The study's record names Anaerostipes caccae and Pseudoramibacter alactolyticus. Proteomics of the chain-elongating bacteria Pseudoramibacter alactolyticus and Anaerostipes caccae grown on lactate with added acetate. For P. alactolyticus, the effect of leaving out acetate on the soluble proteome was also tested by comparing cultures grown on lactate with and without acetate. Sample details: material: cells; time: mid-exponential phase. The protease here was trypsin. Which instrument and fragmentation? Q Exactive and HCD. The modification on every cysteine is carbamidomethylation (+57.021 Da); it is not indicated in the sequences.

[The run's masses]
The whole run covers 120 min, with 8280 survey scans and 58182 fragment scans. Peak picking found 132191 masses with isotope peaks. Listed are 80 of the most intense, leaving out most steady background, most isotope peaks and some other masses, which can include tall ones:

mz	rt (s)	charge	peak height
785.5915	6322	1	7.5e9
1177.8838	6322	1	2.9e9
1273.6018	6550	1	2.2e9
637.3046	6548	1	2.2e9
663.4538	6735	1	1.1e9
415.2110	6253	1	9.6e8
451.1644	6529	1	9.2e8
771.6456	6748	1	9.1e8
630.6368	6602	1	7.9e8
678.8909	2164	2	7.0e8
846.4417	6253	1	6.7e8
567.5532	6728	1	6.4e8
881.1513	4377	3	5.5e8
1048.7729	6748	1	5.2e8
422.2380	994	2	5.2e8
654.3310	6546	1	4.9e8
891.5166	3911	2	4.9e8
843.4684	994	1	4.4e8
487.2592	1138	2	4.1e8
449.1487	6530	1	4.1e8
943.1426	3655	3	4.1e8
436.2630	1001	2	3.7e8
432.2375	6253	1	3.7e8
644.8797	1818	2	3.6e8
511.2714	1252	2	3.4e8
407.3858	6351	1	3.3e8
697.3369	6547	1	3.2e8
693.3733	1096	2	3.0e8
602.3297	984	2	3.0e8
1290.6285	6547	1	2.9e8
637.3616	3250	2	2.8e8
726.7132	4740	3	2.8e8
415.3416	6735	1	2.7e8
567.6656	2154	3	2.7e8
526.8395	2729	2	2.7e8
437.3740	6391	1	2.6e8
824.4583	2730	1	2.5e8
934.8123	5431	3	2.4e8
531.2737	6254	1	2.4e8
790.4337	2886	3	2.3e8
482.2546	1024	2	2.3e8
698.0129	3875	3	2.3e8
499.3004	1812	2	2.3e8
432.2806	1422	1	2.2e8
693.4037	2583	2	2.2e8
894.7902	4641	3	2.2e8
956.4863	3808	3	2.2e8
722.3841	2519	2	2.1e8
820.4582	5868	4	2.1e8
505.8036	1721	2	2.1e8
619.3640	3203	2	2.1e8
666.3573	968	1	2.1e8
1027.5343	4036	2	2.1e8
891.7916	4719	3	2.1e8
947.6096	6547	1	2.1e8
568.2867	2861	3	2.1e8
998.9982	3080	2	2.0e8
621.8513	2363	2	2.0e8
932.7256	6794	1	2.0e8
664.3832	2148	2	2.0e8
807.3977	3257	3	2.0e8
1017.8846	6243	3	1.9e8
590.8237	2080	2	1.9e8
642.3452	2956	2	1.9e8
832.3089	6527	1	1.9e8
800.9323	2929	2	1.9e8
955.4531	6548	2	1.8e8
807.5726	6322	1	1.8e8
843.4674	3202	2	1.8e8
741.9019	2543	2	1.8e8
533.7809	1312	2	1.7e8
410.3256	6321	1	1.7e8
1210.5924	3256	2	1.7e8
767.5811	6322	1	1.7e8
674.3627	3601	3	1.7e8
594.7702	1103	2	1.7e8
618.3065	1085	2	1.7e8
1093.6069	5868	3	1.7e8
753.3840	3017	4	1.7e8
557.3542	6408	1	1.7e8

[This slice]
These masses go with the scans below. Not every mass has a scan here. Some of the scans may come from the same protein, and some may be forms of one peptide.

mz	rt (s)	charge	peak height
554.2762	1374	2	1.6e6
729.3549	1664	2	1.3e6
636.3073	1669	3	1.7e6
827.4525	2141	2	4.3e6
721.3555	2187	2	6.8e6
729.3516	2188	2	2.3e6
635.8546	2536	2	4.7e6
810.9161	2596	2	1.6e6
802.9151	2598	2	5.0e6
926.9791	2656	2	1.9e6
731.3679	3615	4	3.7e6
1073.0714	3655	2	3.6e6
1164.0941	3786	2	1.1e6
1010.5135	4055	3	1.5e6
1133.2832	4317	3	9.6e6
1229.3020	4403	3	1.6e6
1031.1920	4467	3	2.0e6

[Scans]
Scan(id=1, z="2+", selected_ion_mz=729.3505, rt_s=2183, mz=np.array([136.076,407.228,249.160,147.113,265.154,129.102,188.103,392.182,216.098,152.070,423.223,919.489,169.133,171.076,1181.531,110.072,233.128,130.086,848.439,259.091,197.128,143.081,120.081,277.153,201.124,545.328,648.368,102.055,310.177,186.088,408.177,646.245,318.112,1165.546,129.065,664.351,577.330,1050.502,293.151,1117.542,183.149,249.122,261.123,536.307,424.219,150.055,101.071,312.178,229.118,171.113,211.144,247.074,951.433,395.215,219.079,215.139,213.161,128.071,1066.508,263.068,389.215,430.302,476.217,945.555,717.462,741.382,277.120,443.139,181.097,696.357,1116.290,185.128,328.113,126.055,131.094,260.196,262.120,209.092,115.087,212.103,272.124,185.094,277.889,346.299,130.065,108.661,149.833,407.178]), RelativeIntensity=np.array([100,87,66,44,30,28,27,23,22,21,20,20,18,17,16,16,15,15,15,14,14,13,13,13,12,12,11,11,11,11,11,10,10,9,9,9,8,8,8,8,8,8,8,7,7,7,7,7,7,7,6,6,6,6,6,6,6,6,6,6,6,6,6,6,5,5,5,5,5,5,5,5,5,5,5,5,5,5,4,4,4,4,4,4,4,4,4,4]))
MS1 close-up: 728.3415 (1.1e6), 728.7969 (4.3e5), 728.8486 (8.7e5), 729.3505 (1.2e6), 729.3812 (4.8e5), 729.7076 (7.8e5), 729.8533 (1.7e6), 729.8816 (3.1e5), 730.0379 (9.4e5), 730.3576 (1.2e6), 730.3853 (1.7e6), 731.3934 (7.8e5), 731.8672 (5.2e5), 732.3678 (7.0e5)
First choice: YIDM[Oxidation]AAEAGIPYK
Match confidence: 99%
Assignments: y1+ +K at 147.113, y2+ +Y at 310.177, y3+ +P at 407.228, y5+ +GI at 577.330, y6+ +A at 648.368, y7++ +E at 389.215, y8+ +A at 848.439, y9+ +A at 919.489, y10+ +M[Oxidation] at 1066.508, y11+ +D at 1181.531, b2+ +YI at 277.153, b3+ +D at 392.182, y1-H2O+ at 129.102, y1-NH3+ at 130.086, y2-NH3+ at 293.151, y11-CH4SO+ at 1117.542, a2+ at 249.160, internal-AG-CO at 101.071, internal-AA-CO at 115.087, internal-AG at 129.065, internal-AA at 143.081, internal-GI at 171.113, internal-IP-CO at 183.149, internal-ID-CO at 201.124, internal-IP at 211.144, internal-M[Oxidation]A at 219.079, internal-ID at 229.118, internal-PY-CO at 233.128, internal-PY at 261.123, internal-DM[Oxidation] at 263.068, internal-AAE at 272.124, Imm-E at 102.055, Imm-Y at 136.076

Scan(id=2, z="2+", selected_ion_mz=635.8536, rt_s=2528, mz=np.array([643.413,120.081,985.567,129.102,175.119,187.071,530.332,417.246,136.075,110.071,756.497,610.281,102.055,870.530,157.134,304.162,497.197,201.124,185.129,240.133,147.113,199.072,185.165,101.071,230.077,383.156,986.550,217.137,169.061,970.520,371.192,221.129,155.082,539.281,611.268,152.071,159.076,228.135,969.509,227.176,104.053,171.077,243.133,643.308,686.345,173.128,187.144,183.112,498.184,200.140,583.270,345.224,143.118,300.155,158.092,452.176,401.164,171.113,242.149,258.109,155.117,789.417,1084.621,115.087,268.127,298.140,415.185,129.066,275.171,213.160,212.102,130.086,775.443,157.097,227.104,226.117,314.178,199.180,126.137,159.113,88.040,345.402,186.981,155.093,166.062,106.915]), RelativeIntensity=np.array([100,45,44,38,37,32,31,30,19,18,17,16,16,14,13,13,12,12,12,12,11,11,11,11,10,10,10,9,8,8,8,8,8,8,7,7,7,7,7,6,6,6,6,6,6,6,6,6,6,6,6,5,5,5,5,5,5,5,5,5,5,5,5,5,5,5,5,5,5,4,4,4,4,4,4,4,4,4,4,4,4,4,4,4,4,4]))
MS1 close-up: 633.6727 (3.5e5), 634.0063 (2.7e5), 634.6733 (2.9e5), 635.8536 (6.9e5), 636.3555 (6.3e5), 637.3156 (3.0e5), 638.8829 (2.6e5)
First choice: EGVDNILILER
Match confidence: 99%
Assignments: y1+ +R at 175.119, y2+ +E at 304.162, y3+ +L at 417.246, y4+ +I at 530.332, y5+ +L at 643.413, y6+ +I at 756.497, y8+ +DN at 985.567, b2+ +EG at 187.071, b4+ +VD at 401.164, y1-NH3+ at 158.092, b2-H2O+ at 169.061, b3-H2O+ at 268.127, b4-H2O+ at 383.156, b5-H2O+ at 497.197, b5-NH3+ at 498.184, b6-H2O+ at 610.281, b6-NH3+ at 611.268, a1+ at 102.055, a2+ at 159.076, internal-GV-CO at 129.102, internal-GV at 157.097, internal-IL-CO at 199.180, internal-NI-CO at 200.140, internal-IL at 227.176, internal-NI at 228.135, internal-DN at 230.077, internal-LE at 243.133, Imm-D at 88.040

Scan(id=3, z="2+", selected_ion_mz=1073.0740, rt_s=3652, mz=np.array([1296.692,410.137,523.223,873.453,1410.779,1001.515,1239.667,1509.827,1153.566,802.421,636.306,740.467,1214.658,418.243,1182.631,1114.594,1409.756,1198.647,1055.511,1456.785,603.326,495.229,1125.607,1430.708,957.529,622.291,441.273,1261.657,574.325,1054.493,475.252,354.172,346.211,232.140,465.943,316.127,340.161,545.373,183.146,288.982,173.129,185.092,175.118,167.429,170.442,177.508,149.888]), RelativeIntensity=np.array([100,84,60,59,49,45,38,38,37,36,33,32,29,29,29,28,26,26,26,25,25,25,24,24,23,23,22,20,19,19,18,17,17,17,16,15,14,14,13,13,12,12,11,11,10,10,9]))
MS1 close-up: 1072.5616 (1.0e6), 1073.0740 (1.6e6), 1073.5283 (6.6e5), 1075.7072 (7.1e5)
First choice: MYDIIVIGGGPAGLAAAVEAQK isolated at M+1
Match confidence: 99%
Assignments: y3+ +AQK at 346.211, y4+ +E at 475.252, y5+ +V at 574.325, y10+ at 957.529, y12+ +PA at 1125.607, y13+ +G at 1182.631, y14+ +G at 1239.667, y15+ +G at 1296.692, y16+ +I at 1409.756, b3+ +MYD at 410.137, b4+ +I at 523.223, b5+ +I at 636.306, b10-H2O+ at 1001.515, a4+ at 495.229, internal-DIIV at 441.273

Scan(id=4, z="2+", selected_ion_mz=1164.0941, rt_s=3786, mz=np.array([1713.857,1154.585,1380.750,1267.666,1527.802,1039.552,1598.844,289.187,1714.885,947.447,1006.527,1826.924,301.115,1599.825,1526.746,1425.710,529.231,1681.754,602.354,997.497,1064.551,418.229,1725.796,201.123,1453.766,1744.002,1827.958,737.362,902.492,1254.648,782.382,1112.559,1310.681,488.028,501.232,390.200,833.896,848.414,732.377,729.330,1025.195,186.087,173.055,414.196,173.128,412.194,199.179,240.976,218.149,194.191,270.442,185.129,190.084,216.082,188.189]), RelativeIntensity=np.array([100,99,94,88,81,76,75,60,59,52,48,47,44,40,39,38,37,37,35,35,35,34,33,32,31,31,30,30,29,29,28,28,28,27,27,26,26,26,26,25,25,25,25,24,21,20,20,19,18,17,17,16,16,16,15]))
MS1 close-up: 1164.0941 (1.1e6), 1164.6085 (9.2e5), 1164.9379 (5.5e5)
First choice: SLDGQLDAFLLDHTAQALEAAK
Match confidence: 99%
Assignments: y2+ +AK at 218.149, y3+ +A at 289.187, y4+ +E at 418.229, y6+ +AL at 602.354, y9+ +TAQ at 902.492, y10+ +H at 1039.552, y11+ +D at 1154.585, y12+ +L at 1267.666, y13+ +L at 1380.750, y14+ +F at 1527.802, y15+ +A at 1598.844, y19++ at 1006.527, b2+ +SL at 201.123, b5+ +DGQ at 501.232, b9+ at 947.447, b13+ at 1425.710, b14+ +T at 1526.746, a2+ at 173.128, internal-DG at 173.055, internal-AL at 185.129, internal-GQ at 186.087, internal-DGQ at 301.115, internal-LDGQ at 414.196

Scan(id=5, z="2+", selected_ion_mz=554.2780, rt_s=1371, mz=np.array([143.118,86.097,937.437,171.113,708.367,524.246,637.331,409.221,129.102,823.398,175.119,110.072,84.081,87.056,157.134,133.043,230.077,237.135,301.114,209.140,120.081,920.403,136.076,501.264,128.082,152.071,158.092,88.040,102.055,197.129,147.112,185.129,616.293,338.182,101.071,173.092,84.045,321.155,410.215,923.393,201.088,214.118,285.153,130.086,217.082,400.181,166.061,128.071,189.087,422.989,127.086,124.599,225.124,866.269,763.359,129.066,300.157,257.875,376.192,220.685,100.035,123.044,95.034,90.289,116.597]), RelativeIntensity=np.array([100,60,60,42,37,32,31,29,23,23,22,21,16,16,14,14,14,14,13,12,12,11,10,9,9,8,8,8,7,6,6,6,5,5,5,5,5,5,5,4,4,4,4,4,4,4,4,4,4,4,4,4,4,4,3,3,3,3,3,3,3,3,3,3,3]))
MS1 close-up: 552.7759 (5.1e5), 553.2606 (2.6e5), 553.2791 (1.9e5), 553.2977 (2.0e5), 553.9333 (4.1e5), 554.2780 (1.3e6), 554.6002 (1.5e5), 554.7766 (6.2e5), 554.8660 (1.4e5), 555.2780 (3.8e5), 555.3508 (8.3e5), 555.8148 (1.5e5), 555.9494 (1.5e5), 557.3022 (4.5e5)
First choice: AVNDALDAYR
Match confidence: 99%
Assignments: y1+ +R at 175.119, y2+ +Y at 338.182, y3+ +A at 409.221, y4+ +D at 524.246, y5+ +L at 637.331, y6+ +A at 708.367, y7+ +D at 823.398, y8+ +N at 937.437, b2+ +AV at 171.113, b3+ +N at 285.153, b4+ +D at 400.181, y1-NH3+ at 158.092, y2-NH3+ at 321.155, y8-NH3+ at 920.403, a2+ at 143.118, internal-AL-CO at 157.134, internal-AL at 185.129, internal-VN at 214.118, internal-ND at 230.077, internal-DAL at 300.157, internal-NDA at 301.114, Imm-L/I at 86.097, Imm-N at 87.056, Imm-D at 88.040, Imm-Y at 136.076

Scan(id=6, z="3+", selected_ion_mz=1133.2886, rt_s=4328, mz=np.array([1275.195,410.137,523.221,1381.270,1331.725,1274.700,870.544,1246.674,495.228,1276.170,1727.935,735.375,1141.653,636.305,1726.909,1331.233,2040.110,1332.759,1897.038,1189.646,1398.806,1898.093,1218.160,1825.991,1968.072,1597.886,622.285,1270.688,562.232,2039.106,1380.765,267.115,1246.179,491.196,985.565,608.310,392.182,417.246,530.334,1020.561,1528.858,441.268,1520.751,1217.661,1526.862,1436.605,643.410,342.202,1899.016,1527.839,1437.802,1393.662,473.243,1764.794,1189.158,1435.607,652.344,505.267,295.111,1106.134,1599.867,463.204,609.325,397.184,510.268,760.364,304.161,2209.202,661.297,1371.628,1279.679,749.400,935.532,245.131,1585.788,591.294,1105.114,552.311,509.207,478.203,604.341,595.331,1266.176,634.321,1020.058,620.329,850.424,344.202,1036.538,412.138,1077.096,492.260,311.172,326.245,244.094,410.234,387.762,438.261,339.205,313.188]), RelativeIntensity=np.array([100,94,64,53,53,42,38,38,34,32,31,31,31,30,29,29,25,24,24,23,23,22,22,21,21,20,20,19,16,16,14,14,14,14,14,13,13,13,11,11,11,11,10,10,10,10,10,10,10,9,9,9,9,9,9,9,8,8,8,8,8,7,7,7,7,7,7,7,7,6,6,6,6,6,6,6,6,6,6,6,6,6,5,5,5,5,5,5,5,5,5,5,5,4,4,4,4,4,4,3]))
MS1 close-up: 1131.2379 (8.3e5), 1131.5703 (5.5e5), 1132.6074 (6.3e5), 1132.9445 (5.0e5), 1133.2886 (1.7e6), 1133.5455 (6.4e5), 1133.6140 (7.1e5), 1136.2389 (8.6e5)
First choice: MYDIIVIGGGPAGLAAAVEAQKEGVDNILILER isolated at M+2
Match confidence: 99%
Assignments: y2+ +ER at 304.161, y3+ +L at 417.246, y4+ +I at 530.334, y5+ +L at 643.410, y7+ +NI at 870.544, y8+ +D at 985.565, y10+ +GV at 1141.653, y11+ +E at 1270.688, y12+ +K at 1398.806, y13+ +Q at 1526.862, y14+ +A at 1597.886, y15+ +E at 1726.909, y16+ +V at 1825.991, y17+ +A at 1897.038, y18+ +A at 1968.072, y19+ +A at 2039.106, y19++ at 1020.058, y21+ +GL at 2209.202, y21++ at 1105.114, y23++ +PA at 1189.158, y24++ +G at 1217.661, y25++ +G at 1246.179, y26++ +G at 1274.700, y27++ +I at 1331.233, y28++ +V at 1380.765, b2+ +MY at 295.111, b3+ +D at 410.137, b4+ +I at 523.221, b5+ +I at 636.305, b6+ +V at 735.375, y26-NH3++ at 1266.176, a2+ at 267.115, a4+ at 495.228, a5+ at 608.310, internal-AGLA at 313.188, internal-IIV at 326.245, internal-PAGL at 339.205, internal-DII at 342.202, internal-YDI at 392.182, internal-DIIV at 441.268, internal-YDII at 505.267, y19++ iso1 at 1020.561, y24++ iso1 at 1218.160, y25++ iso1 at 1246.674, y26++ iso1 at 1275.195, y27++ iso1 at 1331.725, y28++ iso1 at 1381.270, y19+ iso1 at 2040.110

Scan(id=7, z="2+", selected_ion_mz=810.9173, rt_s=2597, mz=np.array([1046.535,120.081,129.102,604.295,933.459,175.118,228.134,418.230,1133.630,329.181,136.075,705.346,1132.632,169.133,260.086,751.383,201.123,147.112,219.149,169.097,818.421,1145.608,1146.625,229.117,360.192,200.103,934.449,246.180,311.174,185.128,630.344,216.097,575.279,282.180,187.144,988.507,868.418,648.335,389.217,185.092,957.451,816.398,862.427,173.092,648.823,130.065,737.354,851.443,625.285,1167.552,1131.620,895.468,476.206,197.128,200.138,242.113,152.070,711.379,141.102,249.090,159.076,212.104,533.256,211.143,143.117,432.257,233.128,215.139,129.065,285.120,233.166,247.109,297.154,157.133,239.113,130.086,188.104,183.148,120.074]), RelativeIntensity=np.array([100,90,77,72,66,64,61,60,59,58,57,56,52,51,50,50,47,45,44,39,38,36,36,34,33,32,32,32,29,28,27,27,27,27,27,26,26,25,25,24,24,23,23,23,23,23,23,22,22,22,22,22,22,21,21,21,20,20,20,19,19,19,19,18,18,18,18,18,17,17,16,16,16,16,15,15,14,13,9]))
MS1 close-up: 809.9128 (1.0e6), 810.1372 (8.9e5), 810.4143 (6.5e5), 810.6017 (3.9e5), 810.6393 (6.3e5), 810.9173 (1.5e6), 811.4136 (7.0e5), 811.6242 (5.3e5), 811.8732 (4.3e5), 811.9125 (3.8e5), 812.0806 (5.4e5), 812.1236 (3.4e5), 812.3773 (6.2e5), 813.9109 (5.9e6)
First choice: LNTM[Oxidation]VLDLTADGDVK
Match confidence: 90%
Assignments: y1+ +K at 147.112, y2+ +V at 246.180, y4+ +GD at 418.230, y5+ +D at 533.256, y6+ +A at 604.295, y7+ +T at 705.346, y8+ +L at 818.421, y9+ +D at 933.459, y10+ +L at 1046.535, y11+ +V at 1145.608, b2+ +LN at 228.134, b3+ +T at 329.181, b5+ +M[Oxidation]V at 575.279, y1-H2O+ at 129.102, y1-NH3+ at 130.086, b3-H2O+ at 311.174, a2+ at 200.138, internal-M[Oxidation]VL at 360.192

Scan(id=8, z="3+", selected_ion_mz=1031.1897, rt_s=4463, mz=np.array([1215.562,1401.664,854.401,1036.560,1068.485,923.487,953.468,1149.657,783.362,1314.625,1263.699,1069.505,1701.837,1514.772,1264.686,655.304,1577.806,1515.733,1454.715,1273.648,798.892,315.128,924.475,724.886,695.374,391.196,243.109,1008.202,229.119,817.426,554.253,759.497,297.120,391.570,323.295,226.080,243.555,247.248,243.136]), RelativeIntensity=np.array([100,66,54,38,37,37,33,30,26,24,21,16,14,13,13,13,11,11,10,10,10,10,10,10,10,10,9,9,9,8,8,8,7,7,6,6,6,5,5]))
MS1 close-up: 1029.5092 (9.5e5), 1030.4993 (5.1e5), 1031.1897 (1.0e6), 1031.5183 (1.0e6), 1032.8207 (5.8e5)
First choice: LTIHETLDLLNQGELSVFDVAQTYTDR
Match confidence: 99%
Assignments: y3+ +TDR at 391.196, y4+ +Y at 554.253, y5+ +T at 655.304, y6+ +Q at 783.362, y7+ +A at 854.401, y8+ +V at 953.468, y9+ +D at 1068.485, y10+ +F at 1215.562, y11+ +V at 1314.625, y12+ +S at 1401.664, y13+ +L at 1514.772, b6+ at 695.374, b8+ +LD at 923.487, b9+ +L at 1036.560, b10+ +L at 1149.657, b11+ +N at 1263.699, b13++ +QG at 724.886, b14+ +E at 1577.806, internal-LD at 229.119, internal-NQ at 243.109, internal-QGE-H2O at 297.120, internal-QGE at 315.128

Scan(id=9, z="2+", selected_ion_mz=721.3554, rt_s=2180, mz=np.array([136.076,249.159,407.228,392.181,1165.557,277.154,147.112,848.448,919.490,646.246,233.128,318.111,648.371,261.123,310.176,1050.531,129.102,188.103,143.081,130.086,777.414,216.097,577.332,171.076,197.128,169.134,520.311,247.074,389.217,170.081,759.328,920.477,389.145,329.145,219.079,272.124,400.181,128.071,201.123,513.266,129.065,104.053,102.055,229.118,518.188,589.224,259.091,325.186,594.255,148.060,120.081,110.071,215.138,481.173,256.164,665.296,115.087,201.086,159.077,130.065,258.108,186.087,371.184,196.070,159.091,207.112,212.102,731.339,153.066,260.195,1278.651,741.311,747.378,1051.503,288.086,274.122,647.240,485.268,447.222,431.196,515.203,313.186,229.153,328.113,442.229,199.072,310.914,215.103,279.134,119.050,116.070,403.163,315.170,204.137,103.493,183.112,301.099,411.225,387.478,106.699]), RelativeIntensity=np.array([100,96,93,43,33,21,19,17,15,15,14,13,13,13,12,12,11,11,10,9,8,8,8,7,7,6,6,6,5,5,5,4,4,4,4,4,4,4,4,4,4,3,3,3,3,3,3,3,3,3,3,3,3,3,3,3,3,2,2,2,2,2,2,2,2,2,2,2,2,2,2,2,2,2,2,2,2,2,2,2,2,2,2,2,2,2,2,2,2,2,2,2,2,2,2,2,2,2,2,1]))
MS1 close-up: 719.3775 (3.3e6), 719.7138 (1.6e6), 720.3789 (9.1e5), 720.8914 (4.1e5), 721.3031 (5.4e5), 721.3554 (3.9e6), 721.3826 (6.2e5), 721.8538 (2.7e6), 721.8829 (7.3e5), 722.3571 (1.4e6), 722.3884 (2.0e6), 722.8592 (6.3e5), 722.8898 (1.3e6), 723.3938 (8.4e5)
Relative to scan 1, the neutral mass is about 15.99 Da lighter. Shared peaks include that scan's b3+, y1+, y2+, y3+, y5+, y6+, y8+ and y9+. Moved by the same mass: that scan's y10+ to 1050.531, y11+ to 1165.557.
First choice: YIDMAAEAGIPYK
Match confidence: 99%
Assignments: y1+ +K at 147.112, y2+ +Y at 310.176, y3+ +P at 407.228, y4+ +I at 520.311, y5+ +G at 577.332, y6+ +A at 648.371, y7+ +E at 777.414, y8+ +A at 848.448, y9+ +A at 919.490, y10+ +M at 1050.531, y11+ +D at 1165.557, y12+ +I at 1278.651, b2+ +YI at 277.154, b3+ +D at 392.181, b5+ +MA at 594.255, b6+ +A at 665.296, y1-H2O+ at 129.102, y1-NH3+ at 130.086, y3-H2O+ at 389.217, a2+ at 249.159, internal-AA-CO at 115.087, internal-AG at 129.065, internal-AA at 143.081, internal-AE at 201.086, internal-ID-CO at 201.123, internal-DM-CO at 219.079, internal-ID at 229.118, internal-PY-CO at 233.128, internal-DM at 247.074, internal-EAG at 258.108, internal-PY at 261.123, internal-AAE at 272.124, internal-MAA at 274.122, internal-DMA at 318.111, internal-AEAG at 329.145, internal-DMAA at 389.145, internal-MAAE at 403.163, internal-IDMA at 431.196, Imm-E at 102.055, Imm-M at 104.053, Imm-Y at 136.076

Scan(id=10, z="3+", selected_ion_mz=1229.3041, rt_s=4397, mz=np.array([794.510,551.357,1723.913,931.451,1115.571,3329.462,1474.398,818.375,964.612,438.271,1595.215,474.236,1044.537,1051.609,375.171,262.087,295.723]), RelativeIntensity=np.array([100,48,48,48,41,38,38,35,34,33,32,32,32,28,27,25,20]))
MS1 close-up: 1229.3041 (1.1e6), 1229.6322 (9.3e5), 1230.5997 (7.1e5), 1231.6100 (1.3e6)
First choice: no peptide assigned

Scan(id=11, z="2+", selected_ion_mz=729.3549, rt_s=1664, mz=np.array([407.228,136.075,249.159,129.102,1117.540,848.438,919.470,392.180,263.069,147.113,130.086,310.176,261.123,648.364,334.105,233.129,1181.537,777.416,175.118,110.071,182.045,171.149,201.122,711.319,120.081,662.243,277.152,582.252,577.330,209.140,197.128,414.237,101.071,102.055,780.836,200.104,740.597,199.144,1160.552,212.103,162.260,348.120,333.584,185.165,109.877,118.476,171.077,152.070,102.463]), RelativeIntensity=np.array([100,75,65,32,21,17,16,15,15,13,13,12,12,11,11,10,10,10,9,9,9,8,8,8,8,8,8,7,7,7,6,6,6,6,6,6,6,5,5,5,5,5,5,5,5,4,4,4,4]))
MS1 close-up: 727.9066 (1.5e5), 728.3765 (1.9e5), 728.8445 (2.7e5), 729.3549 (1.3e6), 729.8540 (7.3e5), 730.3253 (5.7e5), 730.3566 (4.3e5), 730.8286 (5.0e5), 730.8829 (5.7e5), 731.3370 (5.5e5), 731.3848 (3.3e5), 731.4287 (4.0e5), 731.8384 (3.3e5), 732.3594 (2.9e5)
The same precursor as scan 1, but 9 min earlier. The peaks in common include scan 1's y1+, y2+, y3+, y5+, y6+, y8+, y9+ and y11+.
First choice: YIDM[Oxidation]AAEAGIPYK
Match confidence: 99%
Assignments: y1+ +K at 147.113, y2+ +Y at 310.176, y3+ +P at 407.228, y5+ +GI at 577.330, y6+ +A at 648.364, y7+ +E at 777.416, y8+ +A at 848.438, y9+ +A at 919.470, y11+ +DM[Oxidation] at 1181.537, b2+ +YI at 277.152, b3+ +D at 392.180, y1-H2O+ at 129.102, y1-NH3+ at 130.086, y11-CH4SO+ at 1117.540, a2+ at 249.159, internal-PY at 261.123, internal-DM[Oxidation] at 263.069, internal-DM[Oxidation]A at 334.105, Imm-E at 102.055, Imm-Y at 136.075

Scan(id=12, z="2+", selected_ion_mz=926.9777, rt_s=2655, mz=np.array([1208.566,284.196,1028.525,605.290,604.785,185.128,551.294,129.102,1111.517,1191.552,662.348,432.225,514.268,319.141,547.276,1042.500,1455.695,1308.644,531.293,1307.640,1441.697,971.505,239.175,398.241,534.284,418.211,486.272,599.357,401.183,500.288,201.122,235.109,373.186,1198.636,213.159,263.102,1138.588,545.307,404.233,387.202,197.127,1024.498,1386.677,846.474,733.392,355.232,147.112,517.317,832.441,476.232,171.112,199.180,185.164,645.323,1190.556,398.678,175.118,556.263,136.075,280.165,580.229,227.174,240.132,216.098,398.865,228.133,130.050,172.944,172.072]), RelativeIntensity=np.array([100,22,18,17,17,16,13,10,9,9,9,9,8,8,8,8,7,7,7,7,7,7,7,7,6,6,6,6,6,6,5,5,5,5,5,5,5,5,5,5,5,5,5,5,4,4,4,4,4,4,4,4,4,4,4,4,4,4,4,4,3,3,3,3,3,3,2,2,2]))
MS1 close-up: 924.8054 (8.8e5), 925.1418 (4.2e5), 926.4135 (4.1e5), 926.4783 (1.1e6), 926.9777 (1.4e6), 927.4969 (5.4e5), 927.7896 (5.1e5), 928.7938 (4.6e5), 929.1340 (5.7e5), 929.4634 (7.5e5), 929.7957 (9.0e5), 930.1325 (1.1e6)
First choice: ILGNFVPPYNADVYNR isolated at M+1
Match confidence: 99%
Assignments: y1+ +R at 175.118, y4+ +VYN at 551.294, y9+ at 1111.517, y9++ at 556.263, y10+ +P at 1208.566, y10++ at 604.785, y11+ +V at 1307.640, b2+ +IL at 227.174, b3+ +G at 284.196, b4+ +N at 398.241, b5+ +F at 545.307, y10-H2O+ at 1190.556, y10-NH3+ at 1191.552, y11-H2O++ at 645.323, a2+ at 199.180, internal-LG at 171.112, internal-GN at 172.072, internal-VP at 197.127, internal-GNF at 319.141, internal-GNFV at 418.211, internal-LGNF at 432.225, Imm-Y at 136.075, y10++ iso1 at 605.290, y11+ iso1 at 1308.644

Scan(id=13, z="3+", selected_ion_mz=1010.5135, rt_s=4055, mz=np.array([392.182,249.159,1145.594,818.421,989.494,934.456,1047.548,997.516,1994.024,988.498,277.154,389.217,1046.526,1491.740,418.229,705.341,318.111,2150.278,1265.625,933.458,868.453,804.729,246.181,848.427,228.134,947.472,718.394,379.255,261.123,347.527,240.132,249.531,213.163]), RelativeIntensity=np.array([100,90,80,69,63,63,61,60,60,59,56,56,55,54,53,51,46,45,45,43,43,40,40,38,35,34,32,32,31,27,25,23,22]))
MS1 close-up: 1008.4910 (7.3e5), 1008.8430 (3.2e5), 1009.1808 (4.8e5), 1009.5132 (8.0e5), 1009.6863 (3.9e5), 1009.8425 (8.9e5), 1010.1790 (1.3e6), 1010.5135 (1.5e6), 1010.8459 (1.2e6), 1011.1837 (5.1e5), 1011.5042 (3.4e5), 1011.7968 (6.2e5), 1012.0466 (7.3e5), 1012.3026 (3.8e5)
First choice: YIDMAAEAGIPYKLNTMVLDLTADGDVK isolated at M+2
Match confidence: 55%
Could also be: YIDMAAEAGIPYKLN[Deamidated]TMVLDLTADGDVK isolated at M+1, 30%
Assignments, taking the likeliest candidate: y2+ +VK at 246.181, y4+ +GD at 418.229, y7+ +TAD at 705.341, y8+ +L at 818.421, y9+ +D at 933.458, y10+ +L at 1046.526, y11+ +V at 1145.594, y14+ +NTM at 1491.740, b2+ +YI at 277.154, b3+ +D at 392.182, y18-NH3++ at 988.498, a2+ at 249.159, internal-LN at 228.134, internal-PY at 261.123, internal-DMA at 318.111, internal-PYK at 389.217, y9+ iso1 at 934.456

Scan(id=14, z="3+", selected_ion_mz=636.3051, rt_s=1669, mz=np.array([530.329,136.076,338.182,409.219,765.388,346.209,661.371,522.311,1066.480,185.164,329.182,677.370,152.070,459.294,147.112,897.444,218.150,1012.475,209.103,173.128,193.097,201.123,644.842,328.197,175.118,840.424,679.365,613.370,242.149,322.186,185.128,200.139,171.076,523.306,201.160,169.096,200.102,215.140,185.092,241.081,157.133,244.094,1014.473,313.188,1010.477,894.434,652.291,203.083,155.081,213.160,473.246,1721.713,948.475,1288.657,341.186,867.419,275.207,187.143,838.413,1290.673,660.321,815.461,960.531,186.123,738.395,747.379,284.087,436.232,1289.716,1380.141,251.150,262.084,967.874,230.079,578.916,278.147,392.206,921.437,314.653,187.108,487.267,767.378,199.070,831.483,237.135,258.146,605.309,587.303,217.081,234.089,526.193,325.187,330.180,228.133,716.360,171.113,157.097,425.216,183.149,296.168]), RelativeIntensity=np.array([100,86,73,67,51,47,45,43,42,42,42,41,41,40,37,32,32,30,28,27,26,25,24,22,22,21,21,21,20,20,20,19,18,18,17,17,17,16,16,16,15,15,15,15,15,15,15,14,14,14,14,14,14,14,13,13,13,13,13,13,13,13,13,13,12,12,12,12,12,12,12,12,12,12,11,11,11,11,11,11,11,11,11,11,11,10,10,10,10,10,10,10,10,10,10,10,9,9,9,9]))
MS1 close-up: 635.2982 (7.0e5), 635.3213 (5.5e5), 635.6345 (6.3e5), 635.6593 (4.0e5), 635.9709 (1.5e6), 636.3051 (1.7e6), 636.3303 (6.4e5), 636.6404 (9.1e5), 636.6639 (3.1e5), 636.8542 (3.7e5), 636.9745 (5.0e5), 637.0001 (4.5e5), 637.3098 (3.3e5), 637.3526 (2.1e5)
First choice: TVHAINEEDGYM[Oxidation]ALQAK isolated at M+1
Match confidence: 99%
Assignments: y1+ +K at 147.112, y2+ +A at 218.150, y3+ +Q at 346.209, y4+ +L at 459.294, y5+ +A at 530.329, y6+ +M[Oxidation] at 677.370, y7+ +Y at 840.424, y8+ +G at 897.444, y9+ +D at 1012.475, b2+ +TV at 201.123, b3+ +H at 338.182, b4+ +A at 409.219, b7+ +INE at 765.388, b8+ +E at 894.434, b10+ +DG at 1066.480, y2-H2O+ at 200.139, y3-H2O+ at 328.197, y3-NH3+ at 329.182, y6-CH4SO+ at 613.370, y9-CH4SO+ at 948.475, b7-H2O+ at 747.379, a2+ at 173.128, internal-AI-CO at 157.133, internal-AI at 185.128, internal-QA at 200.102, internal-HA at 209.103, internal-IN at 228.133, internal-VH at 237.135, internal-LQ at 242.149, internal-NE at 244.094, internal-ALQ at 313.188, internal-HAI at 322.186, internal-HAIN at 436.232, Imm-Y at 136.076

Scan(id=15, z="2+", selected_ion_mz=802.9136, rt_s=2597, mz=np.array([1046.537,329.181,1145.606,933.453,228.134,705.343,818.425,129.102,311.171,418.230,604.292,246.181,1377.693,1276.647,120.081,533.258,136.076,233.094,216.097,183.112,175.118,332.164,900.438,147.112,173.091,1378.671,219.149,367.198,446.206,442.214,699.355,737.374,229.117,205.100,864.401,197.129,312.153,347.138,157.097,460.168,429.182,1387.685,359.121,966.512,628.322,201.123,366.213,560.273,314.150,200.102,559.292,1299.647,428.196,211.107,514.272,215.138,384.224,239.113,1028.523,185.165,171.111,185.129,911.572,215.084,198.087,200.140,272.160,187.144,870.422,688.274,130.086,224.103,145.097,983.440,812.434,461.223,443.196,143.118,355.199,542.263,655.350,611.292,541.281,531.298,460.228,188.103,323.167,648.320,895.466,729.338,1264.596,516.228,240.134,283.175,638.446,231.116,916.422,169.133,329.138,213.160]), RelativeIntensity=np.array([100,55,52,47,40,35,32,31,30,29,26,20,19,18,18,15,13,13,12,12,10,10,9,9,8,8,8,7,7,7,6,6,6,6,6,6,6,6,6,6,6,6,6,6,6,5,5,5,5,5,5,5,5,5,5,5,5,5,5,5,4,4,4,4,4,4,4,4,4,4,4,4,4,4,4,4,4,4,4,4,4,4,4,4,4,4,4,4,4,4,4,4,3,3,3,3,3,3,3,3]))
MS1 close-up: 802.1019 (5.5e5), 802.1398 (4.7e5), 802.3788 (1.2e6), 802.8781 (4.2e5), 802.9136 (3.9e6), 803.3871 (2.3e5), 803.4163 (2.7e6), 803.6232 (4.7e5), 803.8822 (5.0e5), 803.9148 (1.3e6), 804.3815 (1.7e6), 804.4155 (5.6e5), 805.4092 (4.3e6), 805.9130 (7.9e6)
Compared with scan 7, the neutral mass is about 16.01 Da lighter. The peaks in common include that scan's y4+, y5+, y6+, y7+, y8+, y9+, y10+ and y11+.
First choice: LNTMVLDLTADGDVK
Match confidence: 99%
Assignments: y1+ +K at 147.112, y2+ +V at 246.181, y4+ +GD at 418.230, y5+ +D at 533.258, y6+ +A at 604.292, y7+ +T at 705.343, y8+ +L at 818.425, y9+ +D at 933.453, y10+ +L at 1046.537, y11+ +V at 1145.606, y12+ +M at 1276.647, y13+ +T at 1377.693, b2+ +LN at 228.134, b3+ +T at 329.181, b5+ +MV at 559.292, y1-H2O+ at 129.102, y1-NH3+ at 130.086, y5-NH3+ at 516.228, y9-NH3+ at 916.422, y10-H2O+ at 1028.523, b2-NH3+ at 211.107, b3-H2O+ at 311.171, b3-NH3+ at 312.153, b4-H2O+ at 442.214, b4-NH3+ at 443.196, b5-H2O+ at 541.281, b5-NH3+ at 542.263, b6-NH3+ at 655.350, a2+ at 200.140, a5+ at 531.298, internal-TA-CO at 145.097, internal-TA at 173.091, internal-VL-CO at 185.165, internal-LT-CO at 187.144, internal-NT-CO at 188.103, internal-LT-H2O at 197.129, internal-NT-H2O at 198.087, internal-LD-CO at 201.123, internal-TM-CO at 205.100, internal-VL at 213.160, internal-TM-H2O at 215.084, internal-LT at 215.138, internal-NT at 216.097, internal-LD at 229.117, internal-MV at 231.116, internal-TM at 233.094, internal-TMV at 332.164, internal-NTM at 347.138, internal-ADGD at 359.121, internal-NTMV at 446.206

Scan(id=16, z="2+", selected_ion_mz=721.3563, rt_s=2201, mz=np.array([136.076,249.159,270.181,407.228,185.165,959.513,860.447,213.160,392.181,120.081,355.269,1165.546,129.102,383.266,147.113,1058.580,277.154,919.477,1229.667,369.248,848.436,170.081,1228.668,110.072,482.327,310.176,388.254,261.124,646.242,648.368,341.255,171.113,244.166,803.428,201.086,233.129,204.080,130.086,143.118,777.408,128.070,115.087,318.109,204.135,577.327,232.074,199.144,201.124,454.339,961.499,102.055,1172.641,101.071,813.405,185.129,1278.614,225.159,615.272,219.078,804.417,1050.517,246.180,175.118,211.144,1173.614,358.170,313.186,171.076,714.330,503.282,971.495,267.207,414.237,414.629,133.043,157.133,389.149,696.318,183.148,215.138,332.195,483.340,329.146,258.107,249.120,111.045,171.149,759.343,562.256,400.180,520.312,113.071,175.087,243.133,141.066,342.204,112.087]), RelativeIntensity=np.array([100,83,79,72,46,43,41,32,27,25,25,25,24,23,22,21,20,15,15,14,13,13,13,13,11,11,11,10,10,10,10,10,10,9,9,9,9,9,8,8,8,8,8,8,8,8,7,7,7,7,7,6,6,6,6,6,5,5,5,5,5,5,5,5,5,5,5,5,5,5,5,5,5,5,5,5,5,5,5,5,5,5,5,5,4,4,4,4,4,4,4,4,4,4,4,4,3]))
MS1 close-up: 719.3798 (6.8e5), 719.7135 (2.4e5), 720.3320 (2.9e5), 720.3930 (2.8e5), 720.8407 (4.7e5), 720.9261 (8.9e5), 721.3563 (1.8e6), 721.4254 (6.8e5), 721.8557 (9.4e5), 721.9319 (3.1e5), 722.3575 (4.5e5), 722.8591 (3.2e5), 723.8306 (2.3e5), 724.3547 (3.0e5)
The same precursor as scan 9 and at about the same time. Shared peaks include scan 9's y4+, y5+, y6+, y7+, y8+, y9+, y10+ and y11+.
First choice: YIDMAAEAGIPYK
Match confidence: 99%
Assignments: y1+ +K at 147.113, y2+ +Y at 310.176, y3+ +P at 407.228, y4+ +I at 520.312, y5+ +G at 577.327, y6+ +A at 648.368, y7+ +E at 777.408, y8+ +A at 848.436, y9+ +A at 919.477, y10+ +M at 1050.517, y11+ +D at 1165.546, y12+ +I at 1278.614, b2+ +YI at 277.154, b3+ +D at 392.181, y1-H2O+ at 129.102, y1-NH3+ at 130.086, y4-NH3+ at 503.282, a2+ at 249.159, internal-EAG at 258.107, internal-DMA at 318.109, internal-AEAG at 329.146, internal-DMAA at 389.149, Imm-E at 102.055, Imm-Y at 136.076
Further peaks fit a co-eluting peptide: LVGLVVGSNVDAAVK, 2+, precursor 720.93. Ions: b2+ at 213.160, y2+ at 246.180, b3+ at 270.181, b4+ at 383.266, y4+ at 388.254, y9+ at 860.447, y10+ at 959.513, y11+ at 1058.580

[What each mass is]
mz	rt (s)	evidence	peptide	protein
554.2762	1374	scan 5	AVNDALDAYR	gatA
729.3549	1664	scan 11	YIDM[Oxidation]AAEAGIPYK	Pyridine nucleotide-disulfide oxidoreductase (E6MJW2)
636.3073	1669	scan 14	TVHAINEEDGYM[Oxidation]ALQAK isolated at M+1	Pyridine nucleotide-disulfide oxidoreductase (E6MJW2)
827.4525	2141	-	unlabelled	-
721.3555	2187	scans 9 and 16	YIDMAAEAGIPYK	Pyridine nucleotide-disulfide oxidoreductase (E6MJW2)
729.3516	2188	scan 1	YIDM[Oxidation]AAEAGIPYK	Pyridine nucleotide-disulfide oxidoreductase (E6MJW2)
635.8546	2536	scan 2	EGVDNILILER	Pyridine nucleotide-disulfide oxidoreductase (E6MJW2)
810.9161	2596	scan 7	LNTM[Oxidation]VLDLTADGDVK	Pyridine nucleotide-disulfide oxidoreductase (E6MJW2)
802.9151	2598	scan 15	LNTMVLDLTADGDVK	Pyridine nucleotide-disulfide oxidoreductase (E6MJW2)
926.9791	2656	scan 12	ILGNFVPPYNADVYNR isolated at M+1	gatA
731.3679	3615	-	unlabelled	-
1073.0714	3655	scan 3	MYDIIVIGGGPAGLAAAVEAQK isolated at M+1	Pyridine nucleotide-disulfide oxidoreductase (E6MJW2)
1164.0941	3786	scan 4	SLDGQLDAFLLDHTAQALEAAK	gatA
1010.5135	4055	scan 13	YIDMAAEAGIPYKLNTMVLDLTADGDVK isolated at M+2 (uncertain)	Pyridine nucleotide-disulfide oxidoreductase (E6MJW2)
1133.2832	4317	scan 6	MYDIIVIGGGPAGLAAAVEAQKEGVDNILILER isolated at M+2	Pyridine nucleotide-disulfide oxidoreductase (E6MJW2)
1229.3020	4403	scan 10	unlabelled	-
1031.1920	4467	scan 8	LTIHETLDLLNQGELSVFDVAQTYTDR	gatA

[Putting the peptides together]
- Scans 1, 2, 3, 6, 7, 9, 11, 13, 14, 15 and 16: 7 peptides of Pyridine nucleotide-disulfide oxidoreductase (HMP0721_2297, E6MJW2). These scans cover residues 1-33 and 67-111 of its 422 residues.
- Scans 4, 5, 8 and 12: 4 peptides of Glutamyl-tRNA(Gln) amidotransferase subunit A (gatA, E6MEU2). These scans cover residues 6-32, 35-56, 92-107 and 276-285 of its 483 residues.